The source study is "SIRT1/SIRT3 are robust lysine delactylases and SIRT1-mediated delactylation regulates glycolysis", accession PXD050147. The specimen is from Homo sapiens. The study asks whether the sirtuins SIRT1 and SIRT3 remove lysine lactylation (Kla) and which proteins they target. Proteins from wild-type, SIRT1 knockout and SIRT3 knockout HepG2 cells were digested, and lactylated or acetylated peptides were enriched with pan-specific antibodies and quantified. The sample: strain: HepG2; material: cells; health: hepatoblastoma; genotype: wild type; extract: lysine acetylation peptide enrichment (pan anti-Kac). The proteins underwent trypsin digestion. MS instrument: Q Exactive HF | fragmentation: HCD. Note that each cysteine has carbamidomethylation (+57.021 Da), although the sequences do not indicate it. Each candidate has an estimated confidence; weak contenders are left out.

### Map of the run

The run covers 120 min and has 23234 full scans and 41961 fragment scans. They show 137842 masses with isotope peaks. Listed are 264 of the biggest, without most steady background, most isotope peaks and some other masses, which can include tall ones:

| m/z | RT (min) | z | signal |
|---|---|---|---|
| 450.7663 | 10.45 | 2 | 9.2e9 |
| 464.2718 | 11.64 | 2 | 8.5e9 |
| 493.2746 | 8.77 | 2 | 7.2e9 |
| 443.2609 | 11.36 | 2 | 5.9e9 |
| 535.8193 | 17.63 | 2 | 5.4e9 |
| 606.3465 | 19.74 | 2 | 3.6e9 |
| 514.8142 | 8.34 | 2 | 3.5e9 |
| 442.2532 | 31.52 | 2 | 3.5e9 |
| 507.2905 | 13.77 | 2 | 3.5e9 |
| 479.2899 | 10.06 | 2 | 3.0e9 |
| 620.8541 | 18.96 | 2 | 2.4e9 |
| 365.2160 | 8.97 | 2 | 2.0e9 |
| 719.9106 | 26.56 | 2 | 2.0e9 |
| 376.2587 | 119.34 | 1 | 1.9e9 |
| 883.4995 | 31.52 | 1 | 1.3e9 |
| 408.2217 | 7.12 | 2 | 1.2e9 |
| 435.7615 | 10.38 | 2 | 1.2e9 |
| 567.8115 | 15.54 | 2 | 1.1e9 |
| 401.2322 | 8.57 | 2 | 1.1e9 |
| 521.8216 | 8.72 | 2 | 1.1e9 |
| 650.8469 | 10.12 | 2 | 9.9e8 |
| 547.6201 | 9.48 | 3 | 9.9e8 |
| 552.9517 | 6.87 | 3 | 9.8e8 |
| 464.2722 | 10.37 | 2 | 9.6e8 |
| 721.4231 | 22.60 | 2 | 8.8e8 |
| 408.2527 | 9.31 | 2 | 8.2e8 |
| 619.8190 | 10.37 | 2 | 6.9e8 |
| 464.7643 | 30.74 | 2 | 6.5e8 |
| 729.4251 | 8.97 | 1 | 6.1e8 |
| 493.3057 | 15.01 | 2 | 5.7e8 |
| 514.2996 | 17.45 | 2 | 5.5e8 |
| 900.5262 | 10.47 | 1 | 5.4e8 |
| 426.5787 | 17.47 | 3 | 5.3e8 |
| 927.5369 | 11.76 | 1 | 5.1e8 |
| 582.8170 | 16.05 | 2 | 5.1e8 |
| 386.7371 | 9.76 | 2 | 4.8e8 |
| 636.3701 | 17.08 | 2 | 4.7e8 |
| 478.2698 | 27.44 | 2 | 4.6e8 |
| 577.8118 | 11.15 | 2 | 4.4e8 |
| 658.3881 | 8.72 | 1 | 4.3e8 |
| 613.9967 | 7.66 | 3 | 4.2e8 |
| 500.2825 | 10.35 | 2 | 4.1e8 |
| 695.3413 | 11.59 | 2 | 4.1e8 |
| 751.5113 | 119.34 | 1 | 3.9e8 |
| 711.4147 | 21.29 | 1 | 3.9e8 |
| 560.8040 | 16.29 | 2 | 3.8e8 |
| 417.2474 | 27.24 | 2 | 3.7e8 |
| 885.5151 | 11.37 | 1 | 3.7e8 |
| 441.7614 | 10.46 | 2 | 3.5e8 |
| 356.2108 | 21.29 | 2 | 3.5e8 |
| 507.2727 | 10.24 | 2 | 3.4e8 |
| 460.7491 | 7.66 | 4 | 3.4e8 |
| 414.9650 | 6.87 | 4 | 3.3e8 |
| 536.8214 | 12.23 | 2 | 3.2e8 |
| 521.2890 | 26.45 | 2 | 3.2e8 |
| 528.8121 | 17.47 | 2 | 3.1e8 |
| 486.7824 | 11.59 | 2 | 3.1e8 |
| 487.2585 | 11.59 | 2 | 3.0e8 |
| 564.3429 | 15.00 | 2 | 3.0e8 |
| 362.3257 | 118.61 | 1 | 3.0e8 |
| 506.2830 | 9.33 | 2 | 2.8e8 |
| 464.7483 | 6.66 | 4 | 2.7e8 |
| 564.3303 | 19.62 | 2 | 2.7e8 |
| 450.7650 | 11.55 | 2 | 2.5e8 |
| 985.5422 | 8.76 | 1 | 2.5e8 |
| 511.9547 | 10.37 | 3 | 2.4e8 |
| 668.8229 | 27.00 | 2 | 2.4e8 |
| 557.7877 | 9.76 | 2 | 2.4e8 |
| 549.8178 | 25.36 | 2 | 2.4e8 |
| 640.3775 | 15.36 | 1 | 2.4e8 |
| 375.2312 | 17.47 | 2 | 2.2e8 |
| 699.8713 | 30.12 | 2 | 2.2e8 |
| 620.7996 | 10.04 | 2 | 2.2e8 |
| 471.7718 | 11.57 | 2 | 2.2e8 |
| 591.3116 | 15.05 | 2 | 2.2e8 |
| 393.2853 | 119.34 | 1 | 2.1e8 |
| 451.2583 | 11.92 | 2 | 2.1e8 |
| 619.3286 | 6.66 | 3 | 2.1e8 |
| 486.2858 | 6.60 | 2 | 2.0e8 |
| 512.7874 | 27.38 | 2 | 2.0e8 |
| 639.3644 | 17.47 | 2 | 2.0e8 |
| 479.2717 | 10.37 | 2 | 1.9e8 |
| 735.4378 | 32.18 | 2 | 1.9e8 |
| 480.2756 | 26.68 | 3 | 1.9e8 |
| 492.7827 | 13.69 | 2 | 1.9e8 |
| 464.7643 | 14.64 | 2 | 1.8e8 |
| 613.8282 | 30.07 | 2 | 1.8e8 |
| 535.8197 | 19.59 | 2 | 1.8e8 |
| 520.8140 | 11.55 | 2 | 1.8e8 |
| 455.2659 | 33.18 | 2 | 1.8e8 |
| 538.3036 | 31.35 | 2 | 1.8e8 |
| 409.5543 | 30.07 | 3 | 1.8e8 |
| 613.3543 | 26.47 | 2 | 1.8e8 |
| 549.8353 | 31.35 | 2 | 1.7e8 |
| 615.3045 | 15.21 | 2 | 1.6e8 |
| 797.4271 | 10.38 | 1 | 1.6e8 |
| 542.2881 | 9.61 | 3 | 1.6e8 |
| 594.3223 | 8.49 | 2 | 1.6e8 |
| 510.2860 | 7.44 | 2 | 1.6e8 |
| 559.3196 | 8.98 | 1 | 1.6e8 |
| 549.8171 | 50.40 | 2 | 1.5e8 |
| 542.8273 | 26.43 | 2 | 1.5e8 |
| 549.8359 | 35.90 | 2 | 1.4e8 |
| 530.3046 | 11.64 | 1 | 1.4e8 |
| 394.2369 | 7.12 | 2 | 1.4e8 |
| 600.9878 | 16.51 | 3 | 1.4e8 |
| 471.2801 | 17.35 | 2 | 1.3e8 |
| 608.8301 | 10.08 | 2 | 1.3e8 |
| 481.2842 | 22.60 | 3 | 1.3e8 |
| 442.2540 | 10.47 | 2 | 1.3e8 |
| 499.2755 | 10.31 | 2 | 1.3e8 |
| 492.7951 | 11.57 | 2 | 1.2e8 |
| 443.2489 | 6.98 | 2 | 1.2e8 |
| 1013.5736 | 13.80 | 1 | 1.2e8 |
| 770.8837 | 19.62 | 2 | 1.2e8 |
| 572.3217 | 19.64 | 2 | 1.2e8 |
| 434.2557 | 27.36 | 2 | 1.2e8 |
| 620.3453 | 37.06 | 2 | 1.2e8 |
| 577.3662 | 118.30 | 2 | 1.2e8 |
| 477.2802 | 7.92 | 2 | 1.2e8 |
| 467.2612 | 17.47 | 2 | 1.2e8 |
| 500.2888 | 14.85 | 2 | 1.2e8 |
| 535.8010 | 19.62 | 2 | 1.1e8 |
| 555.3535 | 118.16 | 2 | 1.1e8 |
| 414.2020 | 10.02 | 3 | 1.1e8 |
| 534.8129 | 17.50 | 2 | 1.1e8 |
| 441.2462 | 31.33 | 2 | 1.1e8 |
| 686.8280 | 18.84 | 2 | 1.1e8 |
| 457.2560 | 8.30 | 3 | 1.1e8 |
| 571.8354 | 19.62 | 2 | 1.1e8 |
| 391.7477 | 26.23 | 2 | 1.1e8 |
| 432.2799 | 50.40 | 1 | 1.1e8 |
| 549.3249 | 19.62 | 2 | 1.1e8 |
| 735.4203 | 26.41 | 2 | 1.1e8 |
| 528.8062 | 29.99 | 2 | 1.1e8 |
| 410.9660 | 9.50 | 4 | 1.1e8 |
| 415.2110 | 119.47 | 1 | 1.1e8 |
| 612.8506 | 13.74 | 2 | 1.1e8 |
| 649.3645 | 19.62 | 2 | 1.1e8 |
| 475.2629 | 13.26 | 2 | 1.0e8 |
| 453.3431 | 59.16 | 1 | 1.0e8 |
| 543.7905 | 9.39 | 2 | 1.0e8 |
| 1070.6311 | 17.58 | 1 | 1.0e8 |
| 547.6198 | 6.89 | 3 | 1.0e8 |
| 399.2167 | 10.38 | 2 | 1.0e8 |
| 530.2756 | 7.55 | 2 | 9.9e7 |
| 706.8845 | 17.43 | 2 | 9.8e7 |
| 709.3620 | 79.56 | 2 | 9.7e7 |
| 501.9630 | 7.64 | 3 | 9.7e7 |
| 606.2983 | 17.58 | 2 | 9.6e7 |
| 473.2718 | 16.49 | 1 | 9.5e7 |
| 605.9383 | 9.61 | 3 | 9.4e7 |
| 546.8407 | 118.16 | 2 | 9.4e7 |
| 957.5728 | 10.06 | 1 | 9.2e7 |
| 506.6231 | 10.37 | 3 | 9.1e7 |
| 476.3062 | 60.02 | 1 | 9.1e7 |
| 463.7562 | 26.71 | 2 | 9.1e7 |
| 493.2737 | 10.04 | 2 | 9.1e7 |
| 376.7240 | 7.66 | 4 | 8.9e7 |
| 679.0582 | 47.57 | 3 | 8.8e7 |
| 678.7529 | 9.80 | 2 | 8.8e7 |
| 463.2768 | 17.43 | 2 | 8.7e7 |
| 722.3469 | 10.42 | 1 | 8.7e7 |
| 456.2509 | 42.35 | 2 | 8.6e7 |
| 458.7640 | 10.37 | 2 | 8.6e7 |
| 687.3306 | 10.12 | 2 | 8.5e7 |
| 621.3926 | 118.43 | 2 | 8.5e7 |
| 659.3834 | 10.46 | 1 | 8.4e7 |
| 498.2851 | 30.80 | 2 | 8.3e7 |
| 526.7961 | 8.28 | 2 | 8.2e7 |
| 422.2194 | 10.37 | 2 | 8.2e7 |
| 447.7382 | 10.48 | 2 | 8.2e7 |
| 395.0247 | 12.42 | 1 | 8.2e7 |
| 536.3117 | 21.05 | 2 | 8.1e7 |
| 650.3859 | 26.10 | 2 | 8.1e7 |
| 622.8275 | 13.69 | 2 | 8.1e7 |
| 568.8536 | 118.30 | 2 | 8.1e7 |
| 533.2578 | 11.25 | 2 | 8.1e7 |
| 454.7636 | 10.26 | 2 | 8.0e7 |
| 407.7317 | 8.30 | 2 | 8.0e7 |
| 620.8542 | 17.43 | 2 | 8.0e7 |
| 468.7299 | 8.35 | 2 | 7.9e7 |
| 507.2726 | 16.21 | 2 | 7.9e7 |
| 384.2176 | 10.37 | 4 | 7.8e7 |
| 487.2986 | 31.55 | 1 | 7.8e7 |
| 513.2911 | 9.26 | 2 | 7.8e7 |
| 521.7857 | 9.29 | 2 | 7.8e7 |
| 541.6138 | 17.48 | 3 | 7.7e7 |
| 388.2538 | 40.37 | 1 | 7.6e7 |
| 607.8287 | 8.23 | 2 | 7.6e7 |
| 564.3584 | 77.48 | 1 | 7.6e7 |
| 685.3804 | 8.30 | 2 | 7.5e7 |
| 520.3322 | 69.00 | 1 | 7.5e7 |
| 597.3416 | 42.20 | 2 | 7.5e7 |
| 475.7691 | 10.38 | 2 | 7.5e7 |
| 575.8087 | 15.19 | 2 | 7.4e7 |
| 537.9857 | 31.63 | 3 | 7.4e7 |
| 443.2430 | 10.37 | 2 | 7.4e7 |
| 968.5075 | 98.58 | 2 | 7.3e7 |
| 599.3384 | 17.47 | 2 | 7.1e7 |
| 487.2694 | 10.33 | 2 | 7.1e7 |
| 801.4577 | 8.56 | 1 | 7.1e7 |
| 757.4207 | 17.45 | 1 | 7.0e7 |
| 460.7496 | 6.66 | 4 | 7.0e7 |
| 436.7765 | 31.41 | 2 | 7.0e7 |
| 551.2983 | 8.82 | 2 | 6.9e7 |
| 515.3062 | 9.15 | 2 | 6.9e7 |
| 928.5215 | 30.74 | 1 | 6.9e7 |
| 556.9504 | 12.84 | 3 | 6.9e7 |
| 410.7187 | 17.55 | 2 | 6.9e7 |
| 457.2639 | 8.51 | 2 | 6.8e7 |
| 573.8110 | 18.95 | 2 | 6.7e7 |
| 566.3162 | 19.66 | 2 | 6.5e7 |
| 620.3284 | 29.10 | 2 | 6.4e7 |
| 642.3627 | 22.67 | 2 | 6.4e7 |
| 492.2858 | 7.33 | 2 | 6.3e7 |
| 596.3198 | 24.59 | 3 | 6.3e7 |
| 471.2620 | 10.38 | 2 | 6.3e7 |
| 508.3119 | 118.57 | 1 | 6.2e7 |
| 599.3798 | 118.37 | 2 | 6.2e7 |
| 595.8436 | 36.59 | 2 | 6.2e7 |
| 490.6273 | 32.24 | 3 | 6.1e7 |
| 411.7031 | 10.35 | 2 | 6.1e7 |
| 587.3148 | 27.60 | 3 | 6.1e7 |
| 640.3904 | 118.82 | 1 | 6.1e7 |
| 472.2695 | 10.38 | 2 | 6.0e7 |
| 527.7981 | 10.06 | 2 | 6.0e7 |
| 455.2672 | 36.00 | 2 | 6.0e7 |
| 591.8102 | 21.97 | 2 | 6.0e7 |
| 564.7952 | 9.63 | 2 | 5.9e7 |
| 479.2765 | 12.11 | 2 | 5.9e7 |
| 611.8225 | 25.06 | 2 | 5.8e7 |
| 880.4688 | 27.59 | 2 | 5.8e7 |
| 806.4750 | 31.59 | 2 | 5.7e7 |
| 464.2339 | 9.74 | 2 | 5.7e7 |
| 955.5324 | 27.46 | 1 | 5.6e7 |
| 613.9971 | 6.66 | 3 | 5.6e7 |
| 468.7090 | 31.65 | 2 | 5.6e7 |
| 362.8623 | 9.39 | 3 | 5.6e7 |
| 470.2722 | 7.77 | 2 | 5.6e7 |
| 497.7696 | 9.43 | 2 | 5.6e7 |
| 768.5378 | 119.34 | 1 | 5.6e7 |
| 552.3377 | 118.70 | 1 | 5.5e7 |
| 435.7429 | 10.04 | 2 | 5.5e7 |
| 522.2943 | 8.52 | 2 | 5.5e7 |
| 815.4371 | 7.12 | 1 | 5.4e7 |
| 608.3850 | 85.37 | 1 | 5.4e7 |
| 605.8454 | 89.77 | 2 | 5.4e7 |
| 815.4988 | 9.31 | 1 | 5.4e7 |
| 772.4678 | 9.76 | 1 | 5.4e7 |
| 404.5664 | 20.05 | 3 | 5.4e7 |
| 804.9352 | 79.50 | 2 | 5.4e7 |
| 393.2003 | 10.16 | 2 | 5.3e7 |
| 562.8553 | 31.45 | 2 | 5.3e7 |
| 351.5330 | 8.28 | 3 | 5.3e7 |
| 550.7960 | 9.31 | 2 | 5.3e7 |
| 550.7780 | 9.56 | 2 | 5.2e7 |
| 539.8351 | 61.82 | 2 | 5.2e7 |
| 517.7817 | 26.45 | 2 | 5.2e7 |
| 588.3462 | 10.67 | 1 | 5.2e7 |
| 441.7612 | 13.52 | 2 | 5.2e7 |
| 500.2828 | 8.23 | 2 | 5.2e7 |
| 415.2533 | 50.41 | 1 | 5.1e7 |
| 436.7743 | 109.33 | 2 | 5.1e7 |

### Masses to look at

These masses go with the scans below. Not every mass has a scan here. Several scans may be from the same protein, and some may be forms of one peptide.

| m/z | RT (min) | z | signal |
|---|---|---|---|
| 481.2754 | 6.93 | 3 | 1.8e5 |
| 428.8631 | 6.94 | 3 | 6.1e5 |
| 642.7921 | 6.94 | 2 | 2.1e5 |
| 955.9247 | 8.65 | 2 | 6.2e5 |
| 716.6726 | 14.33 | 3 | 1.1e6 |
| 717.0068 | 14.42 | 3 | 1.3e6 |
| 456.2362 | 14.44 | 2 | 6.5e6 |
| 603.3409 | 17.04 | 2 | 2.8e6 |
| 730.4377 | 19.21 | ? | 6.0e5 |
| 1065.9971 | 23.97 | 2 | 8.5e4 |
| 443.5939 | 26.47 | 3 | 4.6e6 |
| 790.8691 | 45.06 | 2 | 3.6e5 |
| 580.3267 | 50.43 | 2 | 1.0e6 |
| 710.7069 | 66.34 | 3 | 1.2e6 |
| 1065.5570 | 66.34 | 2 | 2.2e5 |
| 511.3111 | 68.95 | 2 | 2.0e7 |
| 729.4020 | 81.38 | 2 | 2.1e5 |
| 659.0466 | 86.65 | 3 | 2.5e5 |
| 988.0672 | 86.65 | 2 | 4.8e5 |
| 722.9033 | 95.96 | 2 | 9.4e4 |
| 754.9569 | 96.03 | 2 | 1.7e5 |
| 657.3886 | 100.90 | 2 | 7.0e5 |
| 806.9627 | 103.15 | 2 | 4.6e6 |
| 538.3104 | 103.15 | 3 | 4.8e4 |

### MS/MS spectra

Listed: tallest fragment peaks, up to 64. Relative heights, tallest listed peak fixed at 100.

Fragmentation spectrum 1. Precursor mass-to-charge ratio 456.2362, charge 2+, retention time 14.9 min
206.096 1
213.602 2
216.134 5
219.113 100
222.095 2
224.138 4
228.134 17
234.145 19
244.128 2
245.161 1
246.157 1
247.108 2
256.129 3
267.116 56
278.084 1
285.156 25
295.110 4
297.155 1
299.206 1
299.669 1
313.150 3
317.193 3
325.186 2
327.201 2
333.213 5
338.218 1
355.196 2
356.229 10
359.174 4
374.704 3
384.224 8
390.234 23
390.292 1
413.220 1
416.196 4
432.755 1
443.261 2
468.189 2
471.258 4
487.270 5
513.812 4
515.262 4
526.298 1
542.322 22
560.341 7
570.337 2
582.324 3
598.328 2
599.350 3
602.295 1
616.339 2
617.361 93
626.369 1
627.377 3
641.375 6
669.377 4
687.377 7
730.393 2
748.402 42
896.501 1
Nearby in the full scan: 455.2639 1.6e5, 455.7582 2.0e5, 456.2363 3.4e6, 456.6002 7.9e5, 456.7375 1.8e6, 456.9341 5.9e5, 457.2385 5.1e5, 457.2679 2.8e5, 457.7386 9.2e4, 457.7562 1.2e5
Identified fragments: 234.145 y2 +SK, 333.213 y3 +V, 390.234 y4 +G, 560.341 y5 +K[Acetyl], 617.361 y6 +G, 748.402 y7 +M, 374.704 y7 2+, 295.110 b2 +YM, 216.134 y2-H2O, 599.350 y6-H2O, 730.393 y7-H2O, 267.116 a2, 228.134 int GK[Acetyl], 244.128 int GVS, 285.156 int GK[Acetyl]G, 327.201 int K[Acetyl]GV, 359.174 int MGK[Acetyl], 384.224 int GK[Acetyl]GV, 416.196 int MGK[Acetyl]G
Proposed sequence: YMGK[Acetyl]GVSK [almost certain]
Source protein: Alpha-enolase (ENO1, P06733)

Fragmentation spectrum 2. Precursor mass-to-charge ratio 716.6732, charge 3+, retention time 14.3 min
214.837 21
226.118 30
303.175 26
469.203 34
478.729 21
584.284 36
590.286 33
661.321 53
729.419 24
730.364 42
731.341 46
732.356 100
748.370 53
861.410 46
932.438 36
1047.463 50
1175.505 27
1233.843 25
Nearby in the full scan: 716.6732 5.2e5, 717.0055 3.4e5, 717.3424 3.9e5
Identified fragments: 303.175 y2 +QR, 590.286 y5 +SAE, 661.321 y6 +A, 732.356 y7 +A, 932.438 y9 +AE, 1047.463 y10 +D, 748.370 b6, 730.364 b6-H2O, 731.341 b6-NH3, 478.729 b8-NH3 2+, 226.118 int PQ, 469.203 int PQQD
Proposed sequence: QQHPSK[Acetyl]PQQDAEAASAEQR [highly likely]
Source protein: Mastermind-like protein 3 (MAML3, Q96JK9)

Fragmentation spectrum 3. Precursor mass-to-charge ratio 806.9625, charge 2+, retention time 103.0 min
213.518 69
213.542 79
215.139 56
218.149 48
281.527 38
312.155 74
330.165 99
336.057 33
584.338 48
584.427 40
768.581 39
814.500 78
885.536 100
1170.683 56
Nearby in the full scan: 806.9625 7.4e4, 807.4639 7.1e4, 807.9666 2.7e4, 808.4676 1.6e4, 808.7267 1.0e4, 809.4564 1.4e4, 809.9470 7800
Identified fragments: 218.149 y2 +AK, 814.500 y7, 885.536 y8 +A, 215.139 b2 +LT, 330.165 b3 +D, 312.155 b3-H2O
Proposed sequence: LTDLDK[Acetyl]AQLLEIAK [highly likely]
Source protein: Protein SON (SON, P18583)

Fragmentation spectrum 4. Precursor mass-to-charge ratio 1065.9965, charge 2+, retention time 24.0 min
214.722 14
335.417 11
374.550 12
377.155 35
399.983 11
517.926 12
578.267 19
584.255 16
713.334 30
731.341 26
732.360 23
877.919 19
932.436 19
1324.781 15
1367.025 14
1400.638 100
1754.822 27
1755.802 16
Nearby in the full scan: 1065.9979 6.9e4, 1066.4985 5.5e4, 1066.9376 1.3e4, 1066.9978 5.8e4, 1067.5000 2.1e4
Relative to scan 2, the neutral mass is about 17.02 Da lighter. Shared peaks include scan 2's y7 and y9. Shifted by that mass: that scan's b6 to 731.341.
Identified fragments: 732.360 y7, 932.436 y9 +AE, 1400.638 y13, 1754.822 y16 +PSK[Acetyl], 877.919 y16 2+, 377.155 b3 +[Gln->pyro-Glu]-QQH, 731.341 b6 +PSK[Acetyl], 713.334 b6-H2O
Proposed sequence: [Gln->pyro-Glu]-QQHPSK[Acetyl]PQQDAEAASAEQR [about even]
Source protein: Mastermind-like protein 3 (MAML3, Q96JK9), if the peptide is right

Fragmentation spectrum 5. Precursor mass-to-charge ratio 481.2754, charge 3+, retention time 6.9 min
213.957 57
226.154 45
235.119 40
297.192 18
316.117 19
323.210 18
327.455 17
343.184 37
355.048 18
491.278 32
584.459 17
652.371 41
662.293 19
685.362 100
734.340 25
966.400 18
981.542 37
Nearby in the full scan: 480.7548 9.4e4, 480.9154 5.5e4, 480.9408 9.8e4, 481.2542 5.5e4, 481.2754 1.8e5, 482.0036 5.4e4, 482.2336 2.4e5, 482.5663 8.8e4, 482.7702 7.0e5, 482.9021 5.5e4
Identified fragments: 685.362 y5, 343.184 y5 2+, 981.542 y8 +PAK, 491.278 y8 2+, 652.371 y11 2+ +PPK, 235.119 b2 +HP, 226.154 int PK, 297.192 int KPA, 323.210 int PPK
Proposed sequence: HPPKPAKPEK[Acetyl]NR isolated at M+1 [highly likely]
Source protein: ATP-binding cassette sub-family F member 1 (ABCF1, Q8NE71)

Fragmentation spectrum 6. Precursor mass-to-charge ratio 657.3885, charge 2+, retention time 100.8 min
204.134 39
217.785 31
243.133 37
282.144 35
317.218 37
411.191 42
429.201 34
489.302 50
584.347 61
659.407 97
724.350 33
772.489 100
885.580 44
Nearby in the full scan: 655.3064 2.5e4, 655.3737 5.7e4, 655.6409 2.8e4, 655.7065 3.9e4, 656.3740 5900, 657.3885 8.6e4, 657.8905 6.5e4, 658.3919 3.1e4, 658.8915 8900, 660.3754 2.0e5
Identified fragments: 204.134 y2 +GK, 317.218 y3 +I, 489.302 y5 +TA, 659.407 y6 +K[Acetyl], 772.489 y7 +L, 885.580 y8 +L, 429.201 b4, 584.347 y11-NH3 2+, 282.144 b3-H2O, 411.191 b4-H2O, 243.133 int LE
Proposed sequence: EGLELLK[Acetyl]TAIGK [almost certain]
Source protein: Alpha-enolase (ENO1, P06733)

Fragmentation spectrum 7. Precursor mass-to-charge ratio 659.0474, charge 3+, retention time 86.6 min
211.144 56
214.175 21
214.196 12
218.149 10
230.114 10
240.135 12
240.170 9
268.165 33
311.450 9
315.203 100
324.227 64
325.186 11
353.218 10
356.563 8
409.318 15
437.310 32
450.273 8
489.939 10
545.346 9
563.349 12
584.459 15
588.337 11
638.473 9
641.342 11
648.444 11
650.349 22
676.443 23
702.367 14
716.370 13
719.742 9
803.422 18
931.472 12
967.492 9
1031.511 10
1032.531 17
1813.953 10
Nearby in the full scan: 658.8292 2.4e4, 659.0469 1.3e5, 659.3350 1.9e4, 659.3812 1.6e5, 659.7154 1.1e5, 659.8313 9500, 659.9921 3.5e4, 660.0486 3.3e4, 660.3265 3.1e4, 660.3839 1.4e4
Identified fragments: 218.149 y2 +AK, 315.203 y3 +P, 588.337 y6 +SSV, 702.367 y7 +N, 803.422 y8 +T, 931.472 y9 +Q, 1032.531 y10 +T, 650.349 y12 2+ +PK[Acetyl], 211.144 b2 +PL, 324.227 b3 +L, 437.310 b4 +L, 676.443 b7 +PAA, 641.342 y12-H2O 2+, 409.318 a4, 648.444 a7, 230.114 int TQ, 240.135 int PAA, 240.170 int PK[Acetyl]-CO, 268.165 int PK[Acetyl], 353.218 int LPAA
Proposed sequence: PLLLPAAPK[Acetyl]TQTNSSVPAK [almost certain]
Source protein: Cyclic AMP-dependent transcription factor ATF-6 alpha (ATF6, P18850)

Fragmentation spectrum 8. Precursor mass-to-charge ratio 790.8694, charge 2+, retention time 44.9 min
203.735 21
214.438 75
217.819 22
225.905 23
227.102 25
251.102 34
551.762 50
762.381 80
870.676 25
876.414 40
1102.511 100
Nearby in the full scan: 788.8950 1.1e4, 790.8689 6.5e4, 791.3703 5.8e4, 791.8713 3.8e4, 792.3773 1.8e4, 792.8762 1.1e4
Identified fragments: 762.381 y6, 876.414 y7 +N, 1102.511 y9 +PE, 551.762 y9 2+, 251.102 b2 +YS, 227.102 int PE
Proposed sequence: YSLDPENPTK[Acetyl]SCK [more likely than not]; YSLDPENPTKSCK[Acetyl] [less likely]
Source protein: Large ribosomal subunit protein uL22 (RPL17, P18621)

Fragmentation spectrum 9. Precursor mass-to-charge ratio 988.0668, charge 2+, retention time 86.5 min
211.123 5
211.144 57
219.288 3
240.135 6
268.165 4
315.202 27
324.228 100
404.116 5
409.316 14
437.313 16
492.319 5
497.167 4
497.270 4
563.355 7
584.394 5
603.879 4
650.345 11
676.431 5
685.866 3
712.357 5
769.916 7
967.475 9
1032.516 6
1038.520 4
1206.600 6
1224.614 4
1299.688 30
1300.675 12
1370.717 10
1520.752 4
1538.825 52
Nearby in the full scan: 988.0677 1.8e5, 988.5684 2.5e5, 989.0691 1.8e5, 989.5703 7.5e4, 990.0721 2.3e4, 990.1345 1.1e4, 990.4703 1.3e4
Same neutral mass as scan 7, at another charge and at about the same time. Shared peaks include scan 7's b2, b3, b4, b7, y3, y10 and y12 2+.
Identified fragments: 315.202 y3 +PAK, 1032.516 y10, 1299.688 y12 +PK[Acetyl], 650.345 y12 2+, 1370.717 y13 +A, 685.866 y13 2+, 1538.825 y15 +PA, 769.916 y15 2+, 211.144 b2 +PL, 324.228 b3 +L, 437.313 b4 +L, 676.431 b7 +PAA, 409.316 a4, 240.135 int PAA, 268.165 int PK[Acetyl], 497.270 int PK[Acetyl]TQ, 712.357 int PK[Acetyl]TQTN
Proposed sequence: PLLLPAAPK[Acetyl]TQTNSSVPAK [highly likely]
Source protein: Cyclic AMP-dependent transcription factor ATF-6 alpha (ATF6, P18850)

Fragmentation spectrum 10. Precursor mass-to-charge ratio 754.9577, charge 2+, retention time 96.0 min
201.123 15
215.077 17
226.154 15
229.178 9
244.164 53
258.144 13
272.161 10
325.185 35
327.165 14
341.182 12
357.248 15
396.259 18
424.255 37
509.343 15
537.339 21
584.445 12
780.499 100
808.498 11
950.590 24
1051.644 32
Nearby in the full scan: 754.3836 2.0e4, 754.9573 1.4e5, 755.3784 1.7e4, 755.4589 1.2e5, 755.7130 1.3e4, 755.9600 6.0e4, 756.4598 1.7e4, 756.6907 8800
Identified fragments: 244.164 y2 +PK, 357.248 y3 +L, 780.499 y7, 950.590 y9 +GI, 1051.644 y10 +T, 201.123 b2 +IS, 226.154 y2-H2O, 258.144 int SK[Acetyl], 272.161 int K[Acetyl]T, 325.185 int PLN, 424.255 int PLNV, 537.339 int PLNVL
Proposed sequence: ISSK[Acetyl]TGIPLNVLPK [highly likely]
Source protein: Protein LTV1 homolog (LTV1, Q96GA3)

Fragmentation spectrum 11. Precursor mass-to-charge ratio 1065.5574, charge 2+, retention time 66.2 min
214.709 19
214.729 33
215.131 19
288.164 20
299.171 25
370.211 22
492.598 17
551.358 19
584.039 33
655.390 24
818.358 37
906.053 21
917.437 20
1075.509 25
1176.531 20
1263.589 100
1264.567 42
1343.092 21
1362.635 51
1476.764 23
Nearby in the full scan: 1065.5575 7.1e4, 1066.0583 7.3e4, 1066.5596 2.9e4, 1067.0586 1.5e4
Identified fragments: 818.358 y7, 917.437 y8 +V, 1075.509 y10 +SA, 1176.531 y11 +T, 1263.589 y12 +S, 1362.635 y13 +V, 655.390 b6, 299.171 int QK[Acetyl], 370.211 int AQK[Acetyl]
Proposed sequence: AAQK[Acetyl]TLLVSTSAVDNNEAQK [highly likely]
Source protein: RNA-binding protein 26 (RBM26, Q5T8P6)

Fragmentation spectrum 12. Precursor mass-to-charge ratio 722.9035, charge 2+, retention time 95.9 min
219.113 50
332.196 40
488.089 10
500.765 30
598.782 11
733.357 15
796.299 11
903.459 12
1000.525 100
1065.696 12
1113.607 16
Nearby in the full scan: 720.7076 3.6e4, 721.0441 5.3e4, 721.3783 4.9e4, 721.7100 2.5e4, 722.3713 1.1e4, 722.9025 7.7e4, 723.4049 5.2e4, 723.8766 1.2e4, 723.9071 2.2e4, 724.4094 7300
Identified fragments: 1000.525 y8, 500.765 y8 2+, 1113.607 y9 +L, 219.113 b2 +AF, 332.196 b3 +I
Proposed sequence: AFILPK[Acetyl]AEVCVR [highly likely]
Source protein: Protein Niban 2 (NIBAN2, Q96TA1)

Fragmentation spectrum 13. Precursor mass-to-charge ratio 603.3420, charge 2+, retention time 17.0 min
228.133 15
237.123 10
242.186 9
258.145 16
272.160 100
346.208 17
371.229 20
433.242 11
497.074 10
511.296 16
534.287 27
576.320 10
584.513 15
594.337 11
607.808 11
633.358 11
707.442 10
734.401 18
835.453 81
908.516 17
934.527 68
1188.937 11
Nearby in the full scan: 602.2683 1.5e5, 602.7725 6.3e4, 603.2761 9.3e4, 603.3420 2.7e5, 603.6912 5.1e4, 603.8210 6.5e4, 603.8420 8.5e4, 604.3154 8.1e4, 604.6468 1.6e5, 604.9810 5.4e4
Identified fragments: 346.208 y3 +AQK, 433.242 y4 +S, 534.287 y5 +T, 633.358 y6 +V, 734.401 y7 +T, 835.453 y8 +T, 934.527 y9 +V, 272.160 b2 +TK[Acetyl], 371.229 b3 +V, 258.145 y2-NH3, 594.337 precursor-H2O 2+
Proposed sequence: TK[Acetyl]VTTVTSAQK [almost certain]
Source protein: KAT8 regulatory NSL complex subunit 3 (KANSL3, Q9P2N6)

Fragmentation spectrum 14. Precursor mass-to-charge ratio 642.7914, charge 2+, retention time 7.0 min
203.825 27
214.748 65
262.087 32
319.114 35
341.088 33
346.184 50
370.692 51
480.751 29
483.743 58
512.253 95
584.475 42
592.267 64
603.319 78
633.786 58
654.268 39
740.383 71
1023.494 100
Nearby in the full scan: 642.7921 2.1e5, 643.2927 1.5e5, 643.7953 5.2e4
Identified fragments: 346.184 y4, 603.319 y6 +SK[Acetyl], 740.383 y7 +H, 370.692 y7 2+, 483.743 y9 2+ +PE, 1023.494 y10 +G, 512.253 y10 2+, 592.267 y11 2+ +C, 262.087 b2 +TC, 633.786 precursor-H2O 2+
Proposed sequence: TCGPEHSK[Acetyl]GGGR [almost certain]
Source protein: Opioid growth factor receptor (OGFR, Q9NZT2)

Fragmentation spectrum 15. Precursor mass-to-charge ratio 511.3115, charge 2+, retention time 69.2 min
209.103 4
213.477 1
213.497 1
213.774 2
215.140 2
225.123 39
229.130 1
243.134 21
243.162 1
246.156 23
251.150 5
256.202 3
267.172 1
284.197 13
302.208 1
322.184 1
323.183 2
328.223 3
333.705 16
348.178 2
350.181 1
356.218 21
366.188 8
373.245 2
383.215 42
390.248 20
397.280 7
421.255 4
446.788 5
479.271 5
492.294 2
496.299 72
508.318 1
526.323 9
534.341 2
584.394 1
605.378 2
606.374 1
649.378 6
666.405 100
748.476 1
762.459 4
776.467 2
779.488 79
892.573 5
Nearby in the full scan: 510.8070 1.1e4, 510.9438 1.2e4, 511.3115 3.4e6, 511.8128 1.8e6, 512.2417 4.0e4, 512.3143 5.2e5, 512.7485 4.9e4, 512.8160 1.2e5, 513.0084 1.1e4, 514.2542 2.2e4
Identified fragments: 246.156 y2 +AR, 383.215 y3 +H, 496.299 y4 +I, 666.405 y5 +K[Acetyl], 333.705 y5 2+, 779.488 y6 +L, 390.248 y6 2+, 892.573 y7 +I, 446.788 y7 2+, 243.134 b2 +[Acetyl]-SI, 356.218 b3 +L, 526.323 b4 +K[Acetyl], 776.467 b6 +IH, 229.130 y2-NH3, 366.188 y3-NH3, 479.271 y4-NH3, 649.378 y5-NH3, 762.459 y6-NH3, 225.123 b2-H2O, 508.318 b4-H2O, 215.140 a2, 328.223 a3, 748.476 a6, 209.103 int HA, 251.150 int IH, 256.202 int LK[Acetyl]-CO, 284.197 int LK[Acetyl], 397.280 int ILK[Acetyl], 421.255 int K[Acetyl]IH, 492.294 int K[Acetyl]IHA, 534.341 int LK[Acetyl]IH
Proposed sequence: [Acetyl]-SILK[Acetyl]IHAR [almost certain]
Source protein: Alpha-enolase (ENO1, P06733)

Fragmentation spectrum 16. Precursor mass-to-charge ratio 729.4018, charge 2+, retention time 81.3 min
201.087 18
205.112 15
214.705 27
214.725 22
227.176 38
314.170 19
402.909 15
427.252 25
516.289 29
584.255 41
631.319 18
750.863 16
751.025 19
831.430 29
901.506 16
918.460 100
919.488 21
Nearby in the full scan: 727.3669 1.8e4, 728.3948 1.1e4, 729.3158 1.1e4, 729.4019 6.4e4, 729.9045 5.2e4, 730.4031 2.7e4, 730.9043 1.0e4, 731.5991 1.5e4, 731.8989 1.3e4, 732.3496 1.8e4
Identified fragments: 516.289 y4, 631.319 y5 +D, 831.430 y7 +SL, 918.460 y8 +S, 227.176 b2 +LL, 427.252 b4 +EA, 201.087 int EA, 314.170 int LEA
Proposed sequence: LLEAISSLDGK[Acetyl]NR [almost certain]
Source protein: U3 small nucleolar RNA-associated protein 14 homolog A (UTP14A, Q9BVJ6)

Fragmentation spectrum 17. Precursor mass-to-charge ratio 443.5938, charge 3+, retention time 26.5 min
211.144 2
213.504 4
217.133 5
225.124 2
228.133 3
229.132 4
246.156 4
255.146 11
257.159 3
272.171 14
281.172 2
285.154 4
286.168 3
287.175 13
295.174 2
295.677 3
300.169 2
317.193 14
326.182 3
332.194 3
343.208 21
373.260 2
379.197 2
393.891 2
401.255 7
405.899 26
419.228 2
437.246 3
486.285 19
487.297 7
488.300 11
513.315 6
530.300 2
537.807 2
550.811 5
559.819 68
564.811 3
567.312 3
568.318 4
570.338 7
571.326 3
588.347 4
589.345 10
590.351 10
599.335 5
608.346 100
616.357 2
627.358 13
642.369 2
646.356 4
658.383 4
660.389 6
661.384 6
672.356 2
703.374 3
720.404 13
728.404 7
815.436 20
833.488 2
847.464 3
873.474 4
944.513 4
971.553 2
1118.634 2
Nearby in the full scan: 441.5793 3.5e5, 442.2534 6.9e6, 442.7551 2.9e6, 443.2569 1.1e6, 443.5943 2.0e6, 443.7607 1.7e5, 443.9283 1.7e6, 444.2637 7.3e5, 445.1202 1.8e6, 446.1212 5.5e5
Identified fragments: 660.389 y4, 1118.634 y8, 559.819 y8 2+, 608.346 y9 2+ +P, 405.899 y9 3+, 211.144 b2 +LP, 570.338 b5 +PVY, 513.315 b8 2+ +VRK[Lactyl], 642.369 y4-H2O, 550.811 y8-H2O 2+, 599.335 y9-H2O 2+
Proposed sequence: LPPVYVRK[Lactyl]ER [about even]
Source protein: E1A-binding protein p400 (EP400, Q96L91), if the peptide is right

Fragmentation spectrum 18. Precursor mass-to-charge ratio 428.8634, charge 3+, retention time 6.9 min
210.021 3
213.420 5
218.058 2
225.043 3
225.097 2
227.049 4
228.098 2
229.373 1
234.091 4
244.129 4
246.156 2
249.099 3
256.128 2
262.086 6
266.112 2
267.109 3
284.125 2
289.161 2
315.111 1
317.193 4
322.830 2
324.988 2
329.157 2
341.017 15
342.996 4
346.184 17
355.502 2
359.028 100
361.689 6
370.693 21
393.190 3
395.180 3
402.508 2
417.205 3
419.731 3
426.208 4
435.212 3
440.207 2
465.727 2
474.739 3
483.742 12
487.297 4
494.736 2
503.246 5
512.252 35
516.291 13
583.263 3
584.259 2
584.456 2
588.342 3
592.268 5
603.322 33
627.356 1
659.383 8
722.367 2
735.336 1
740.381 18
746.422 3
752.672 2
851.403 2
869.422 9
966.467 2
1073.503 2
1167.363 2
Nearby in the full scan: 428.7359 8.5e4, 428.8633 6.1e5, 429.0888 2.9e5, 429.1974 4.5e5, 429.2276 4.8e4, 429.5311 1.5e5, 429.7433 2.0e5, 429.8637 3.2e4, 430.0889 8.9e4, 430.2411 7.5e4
The same neutral mass as scan 14, in a different charge state and at about the same time. The peaks in common include that scan's b2, y4, y6, y7, y7 2+, y9 2+, y10 2+ and y11 2+.
Identified fragments: 289.161 y3 +GGR, 346.184 y4 +G, 516.291 y5 +K[Acetyl], 603.322 y6 +S, 740.381 y7 +H, 370.693 y7 2+, 869.422 y8 +E, 435.212 y8 2+, 966.467 y9 +P, 483.742 y9 2+, 322.830 y9 3+, 512.252 y10 2+ +G, 592.268 y11 2+ +C, 395.180 y11 3+, 262.086 b2 +TC, 329.157 y4-NH3, 722.367 y7-H2O, 361.689 y7-H2O 2+, 851.403 y8-H2O, 426.208 y8-H2O 2+, 474.739 y9-H2O 2+, 503.246 y10-H2O 2+, 583.263 y11-H2O 2+, 234.091 a2, 218.058 int CG, 225.097 int HS, 249.099 int EH-H2O, 266.112 int GPE-H2O, 267.109 int EH, 284.125 int GPE, 315.111 int CGP
Proposed sequence: TCGPEHSK[Acetyl]GGGR [almost certain]
Source protein: Opioid growth factor receptor (OGFR, Q9NZT2)

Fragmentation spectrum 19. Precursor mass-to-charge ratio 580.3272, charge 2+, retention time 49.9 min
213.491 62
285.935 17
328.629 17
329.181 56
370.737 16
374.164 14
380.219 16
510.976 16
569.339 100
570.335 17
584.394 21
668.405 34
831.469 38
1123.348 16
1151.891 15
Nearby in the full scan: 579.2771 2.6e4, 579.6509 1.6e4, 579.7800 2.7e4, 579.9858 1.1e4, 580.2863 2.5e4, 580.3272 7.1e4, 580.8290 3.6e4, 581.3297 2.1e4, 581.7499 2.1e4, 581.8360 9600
Identified fragments: 569.339 y5, 668.405 y6 +V, 831.469 y7 +Y, 329.181 b3 +TGK[Acetyl]
Proposed sequence: TGK[Acetyl]YVPPSLR [highly likely]
Source protein: Eukaryotic translation initiation factor 3 subunit G (EIF3G, O75821)

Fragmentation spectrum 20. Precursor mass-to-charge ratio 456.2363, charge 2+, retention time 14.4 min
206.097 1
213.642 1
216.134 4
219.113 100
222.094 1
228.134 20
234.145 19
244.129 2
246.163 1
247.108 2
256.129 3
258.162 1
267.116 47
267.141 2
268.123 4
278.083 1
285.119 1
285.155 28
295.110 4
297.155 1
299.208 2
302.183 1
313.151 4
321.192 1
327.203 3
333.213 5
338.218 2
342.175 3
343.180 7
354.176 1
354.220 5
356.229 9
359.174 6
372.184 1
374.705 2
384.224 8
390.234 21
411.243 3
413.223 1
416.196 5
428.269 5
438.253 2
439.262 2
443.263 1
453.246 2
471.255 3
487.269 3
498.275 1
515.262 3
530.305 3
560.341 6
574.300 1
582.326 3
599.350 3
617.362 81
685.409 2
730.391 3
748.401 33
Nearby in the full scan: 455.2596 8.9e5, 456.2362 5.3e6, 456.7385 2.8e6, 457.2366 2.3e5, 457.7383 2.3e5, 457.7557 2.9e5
Same precursor as scan 1. Shared peaks include that scan's b2, y2, y3, y4, y5, y6, y7 and y7 2+.
Identified fragments: 234.145 y2 +SK, 333.213 y3 +V, 390.234 y4 +G, 560.341 y5 +K[Acetyl], 617.362 y6 +G, 748.401 y7 +M, 374.705 y7 2+, 295.110 b2 +YM, 216.134 y2-H2O, 599.350 y6-H2O, 730.391 y7-H2O, 267.116 a2, 228.134 int GK[Acetyl], 244.129 int GVS, 285.155 int GK[Acetyl]G, 327.203 int K[Acetyl]GV, 359.174 int MGK[Acetyl], 384.224 int GK[Acetyl]GV, 416.196 int MGK[Acetyl]G
Proposed sequence: YMGK[Acetyl]GVSK [almost certain]
Source protein: Alpha-enolase (ENO1, P06733)

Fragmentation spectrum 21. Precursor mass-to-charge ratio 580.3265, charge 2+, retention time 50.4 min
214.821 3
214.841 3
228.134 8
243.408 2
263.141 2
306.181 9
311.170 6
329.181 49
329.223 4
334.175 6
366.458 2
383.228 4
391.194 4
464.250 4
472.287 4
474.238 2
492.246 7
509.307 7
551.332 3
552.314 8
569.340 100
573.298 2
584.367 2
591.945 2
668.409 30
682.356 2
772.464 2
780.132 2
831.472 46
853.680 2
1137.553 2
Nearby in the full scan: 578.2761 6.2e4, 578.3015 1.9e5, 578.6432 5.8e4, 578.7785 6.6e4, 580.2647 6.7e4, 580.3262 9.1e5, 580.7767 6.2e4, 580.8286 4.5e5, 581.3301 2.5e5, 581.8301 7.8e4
The same precursor as scan 19. Shared peaks include scan 19's b3, y5, y6 and y7.
Identified fragments: 472.287 y4, 569.340 y5 +P, 668.409 y6 +V, 831.472 y7 +Y, 329.181 b3 +TGK[Acetyl], 492.246 b4 +Y, 551.332 y5-H2O, 552.314 y5-NH3, 311.170 b3-H2O, 474.238 b4-H2O, 573.298 b5-H2O, 464.250 a4, 228.134 int GK[Acetyl], 263.141 int YV, 306.181 int K[Acetyl]Y-CO, 334.175 int K[Acetyl]Y, 391.194 int GK[Acetyl]Y
Proposed sequence: TGK[Acetyl]YVPPSLR [highly likely]
Source protein: Eukaryotic translation initiation factor 3 subunit G (EIF3G, O75821)

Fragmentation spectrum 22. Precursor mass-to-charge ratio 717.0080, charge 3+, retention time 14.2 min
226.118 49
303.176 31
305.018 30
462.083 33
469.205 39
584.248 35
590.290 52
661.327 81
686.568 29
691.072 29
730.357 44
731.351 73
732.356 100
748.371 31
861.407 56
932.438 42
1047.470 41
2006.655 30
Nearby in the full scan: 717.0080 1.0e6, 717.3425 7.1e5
Identified fragments: 303.176 y2 +QR, 590.290 y5 +SAE, 661.327 y6 +A, 732.356 y7 +A, 861.407 y8 +E, 932.438 y9 +A, 1047.470 y10 +D, 748.371 b6, 730.357 b6-H2O, 731.351 b6-NH3, 226.118 int PQ, 469.205 int PQQD
Proposed sequence: QQHPSK[Acetyl]PQQDAEAASAEQR isolated at M+1 [highly likely]
Source protein: Mastermind-like protein 3 (MAML3, Q96JK9)

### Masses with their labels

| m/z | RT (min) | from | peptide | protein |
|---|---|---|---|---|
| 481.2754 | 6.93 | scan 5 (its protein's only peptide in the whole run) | HPPKPAKPEK[Acetyl]NR isolated at M+1 | ABCF1 (rests on one peptide) |
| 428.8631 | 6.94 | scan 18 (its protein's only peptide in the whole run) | TCGPEHSK[Acetyl]GGGR | OGFR (rests on one peptide) |
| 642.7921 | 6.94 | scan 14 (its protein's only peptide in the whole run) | TCGPEHSK[Acetyl]GGGR | OGFR (rests on one peptide) |
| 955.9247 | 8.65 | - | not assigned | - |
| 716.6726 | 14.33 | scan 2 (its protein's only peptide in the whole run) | QQHPSK[Acetyl]PQQDAEAASAEQR | MAML3 (rests on one peptide) |
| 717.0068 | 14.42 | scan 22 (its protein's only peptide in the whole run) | QQHPSK[Acetyl]PQQDAEAASAEQR isolated at M+1 | MAML3 (rests on one peptide) |
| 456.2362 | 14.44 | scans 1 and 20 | YMGK[Acetyl]GVSK | ENO1 |
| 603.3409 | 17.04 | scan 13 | TK[Acetyl]VTTVTSAQK | KANSL3 |
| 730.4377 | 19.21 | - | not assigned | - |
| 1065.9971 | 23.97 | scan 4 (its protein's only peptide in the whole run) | [Gln->pyro-Glu]-QQHPSK[Acetyl]PQQDAEAASAEQR (uncertain) | MAML3, if the peptide is right (rests on one peptide) |
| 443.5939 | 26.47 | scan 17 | LPPVYVRK[Lactyl]ER (uncertain) | EP400, if the peptide is right |
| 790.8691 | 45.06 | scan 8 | YSLDPENPTK[Acetyl]SCK (site uncertain) | RPL17 |
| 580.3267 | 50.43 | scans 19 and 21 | TGK[Acetyl]YVPPSLR | EIF3G |
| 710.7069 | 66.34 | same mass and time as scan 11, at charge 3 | AAQK[Acetyl]TLLVSTSAVDNNEAQK | RBM26 |
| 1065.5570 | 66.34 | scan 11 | AAQK[Acetyl]TLLVSTSAVDNNEAQK | RBM26 |
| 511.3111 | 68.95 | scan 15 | [Acetyl]-SILK[Acetyl]IHAR | ENO1 |
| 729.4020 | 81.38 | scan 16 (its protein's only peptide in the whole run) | LLEAISSLDGK[Acetyl]NR | UTP14A (rests on one peptide) |
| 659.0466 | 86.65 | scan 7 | PLLLPAAPK[Acetyl]TQTNSSVPAK | ATF6 |
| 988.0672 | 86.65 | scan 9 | PLLLPAAPK[Acetyl]TQTNSSVPAK | ATF6 |
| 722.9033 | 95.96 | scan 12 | AFILPK[Acetyl]AEVCVR | NIBAN2 |
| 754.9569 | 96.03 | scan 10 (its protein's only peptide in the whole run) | ISSK[Acetyl]TGIPLNVLPK | LTV1 (rests on one peptide) |
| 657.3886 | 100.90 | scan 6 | EGLELLK[Acetyl]TAIGK | ENO1 |
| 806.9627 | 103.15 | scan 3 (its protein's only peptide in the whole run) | LTDLDK[Acetyl]AQLLEIAK | SON (rests on one peptide) |
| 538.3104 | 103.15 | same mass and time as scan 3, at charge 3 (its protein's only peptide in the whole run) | LTDLDK[Acetyl]AQLLEIAK | SON (rests on one peptide) |

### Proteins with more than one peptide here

- Scans 1, 6, 15 and 20: 3 peptides of Alpha-enolase (ENO1, P06733). These scans cover residues 2-9, 57-64 and 222-233 of its 434 residues.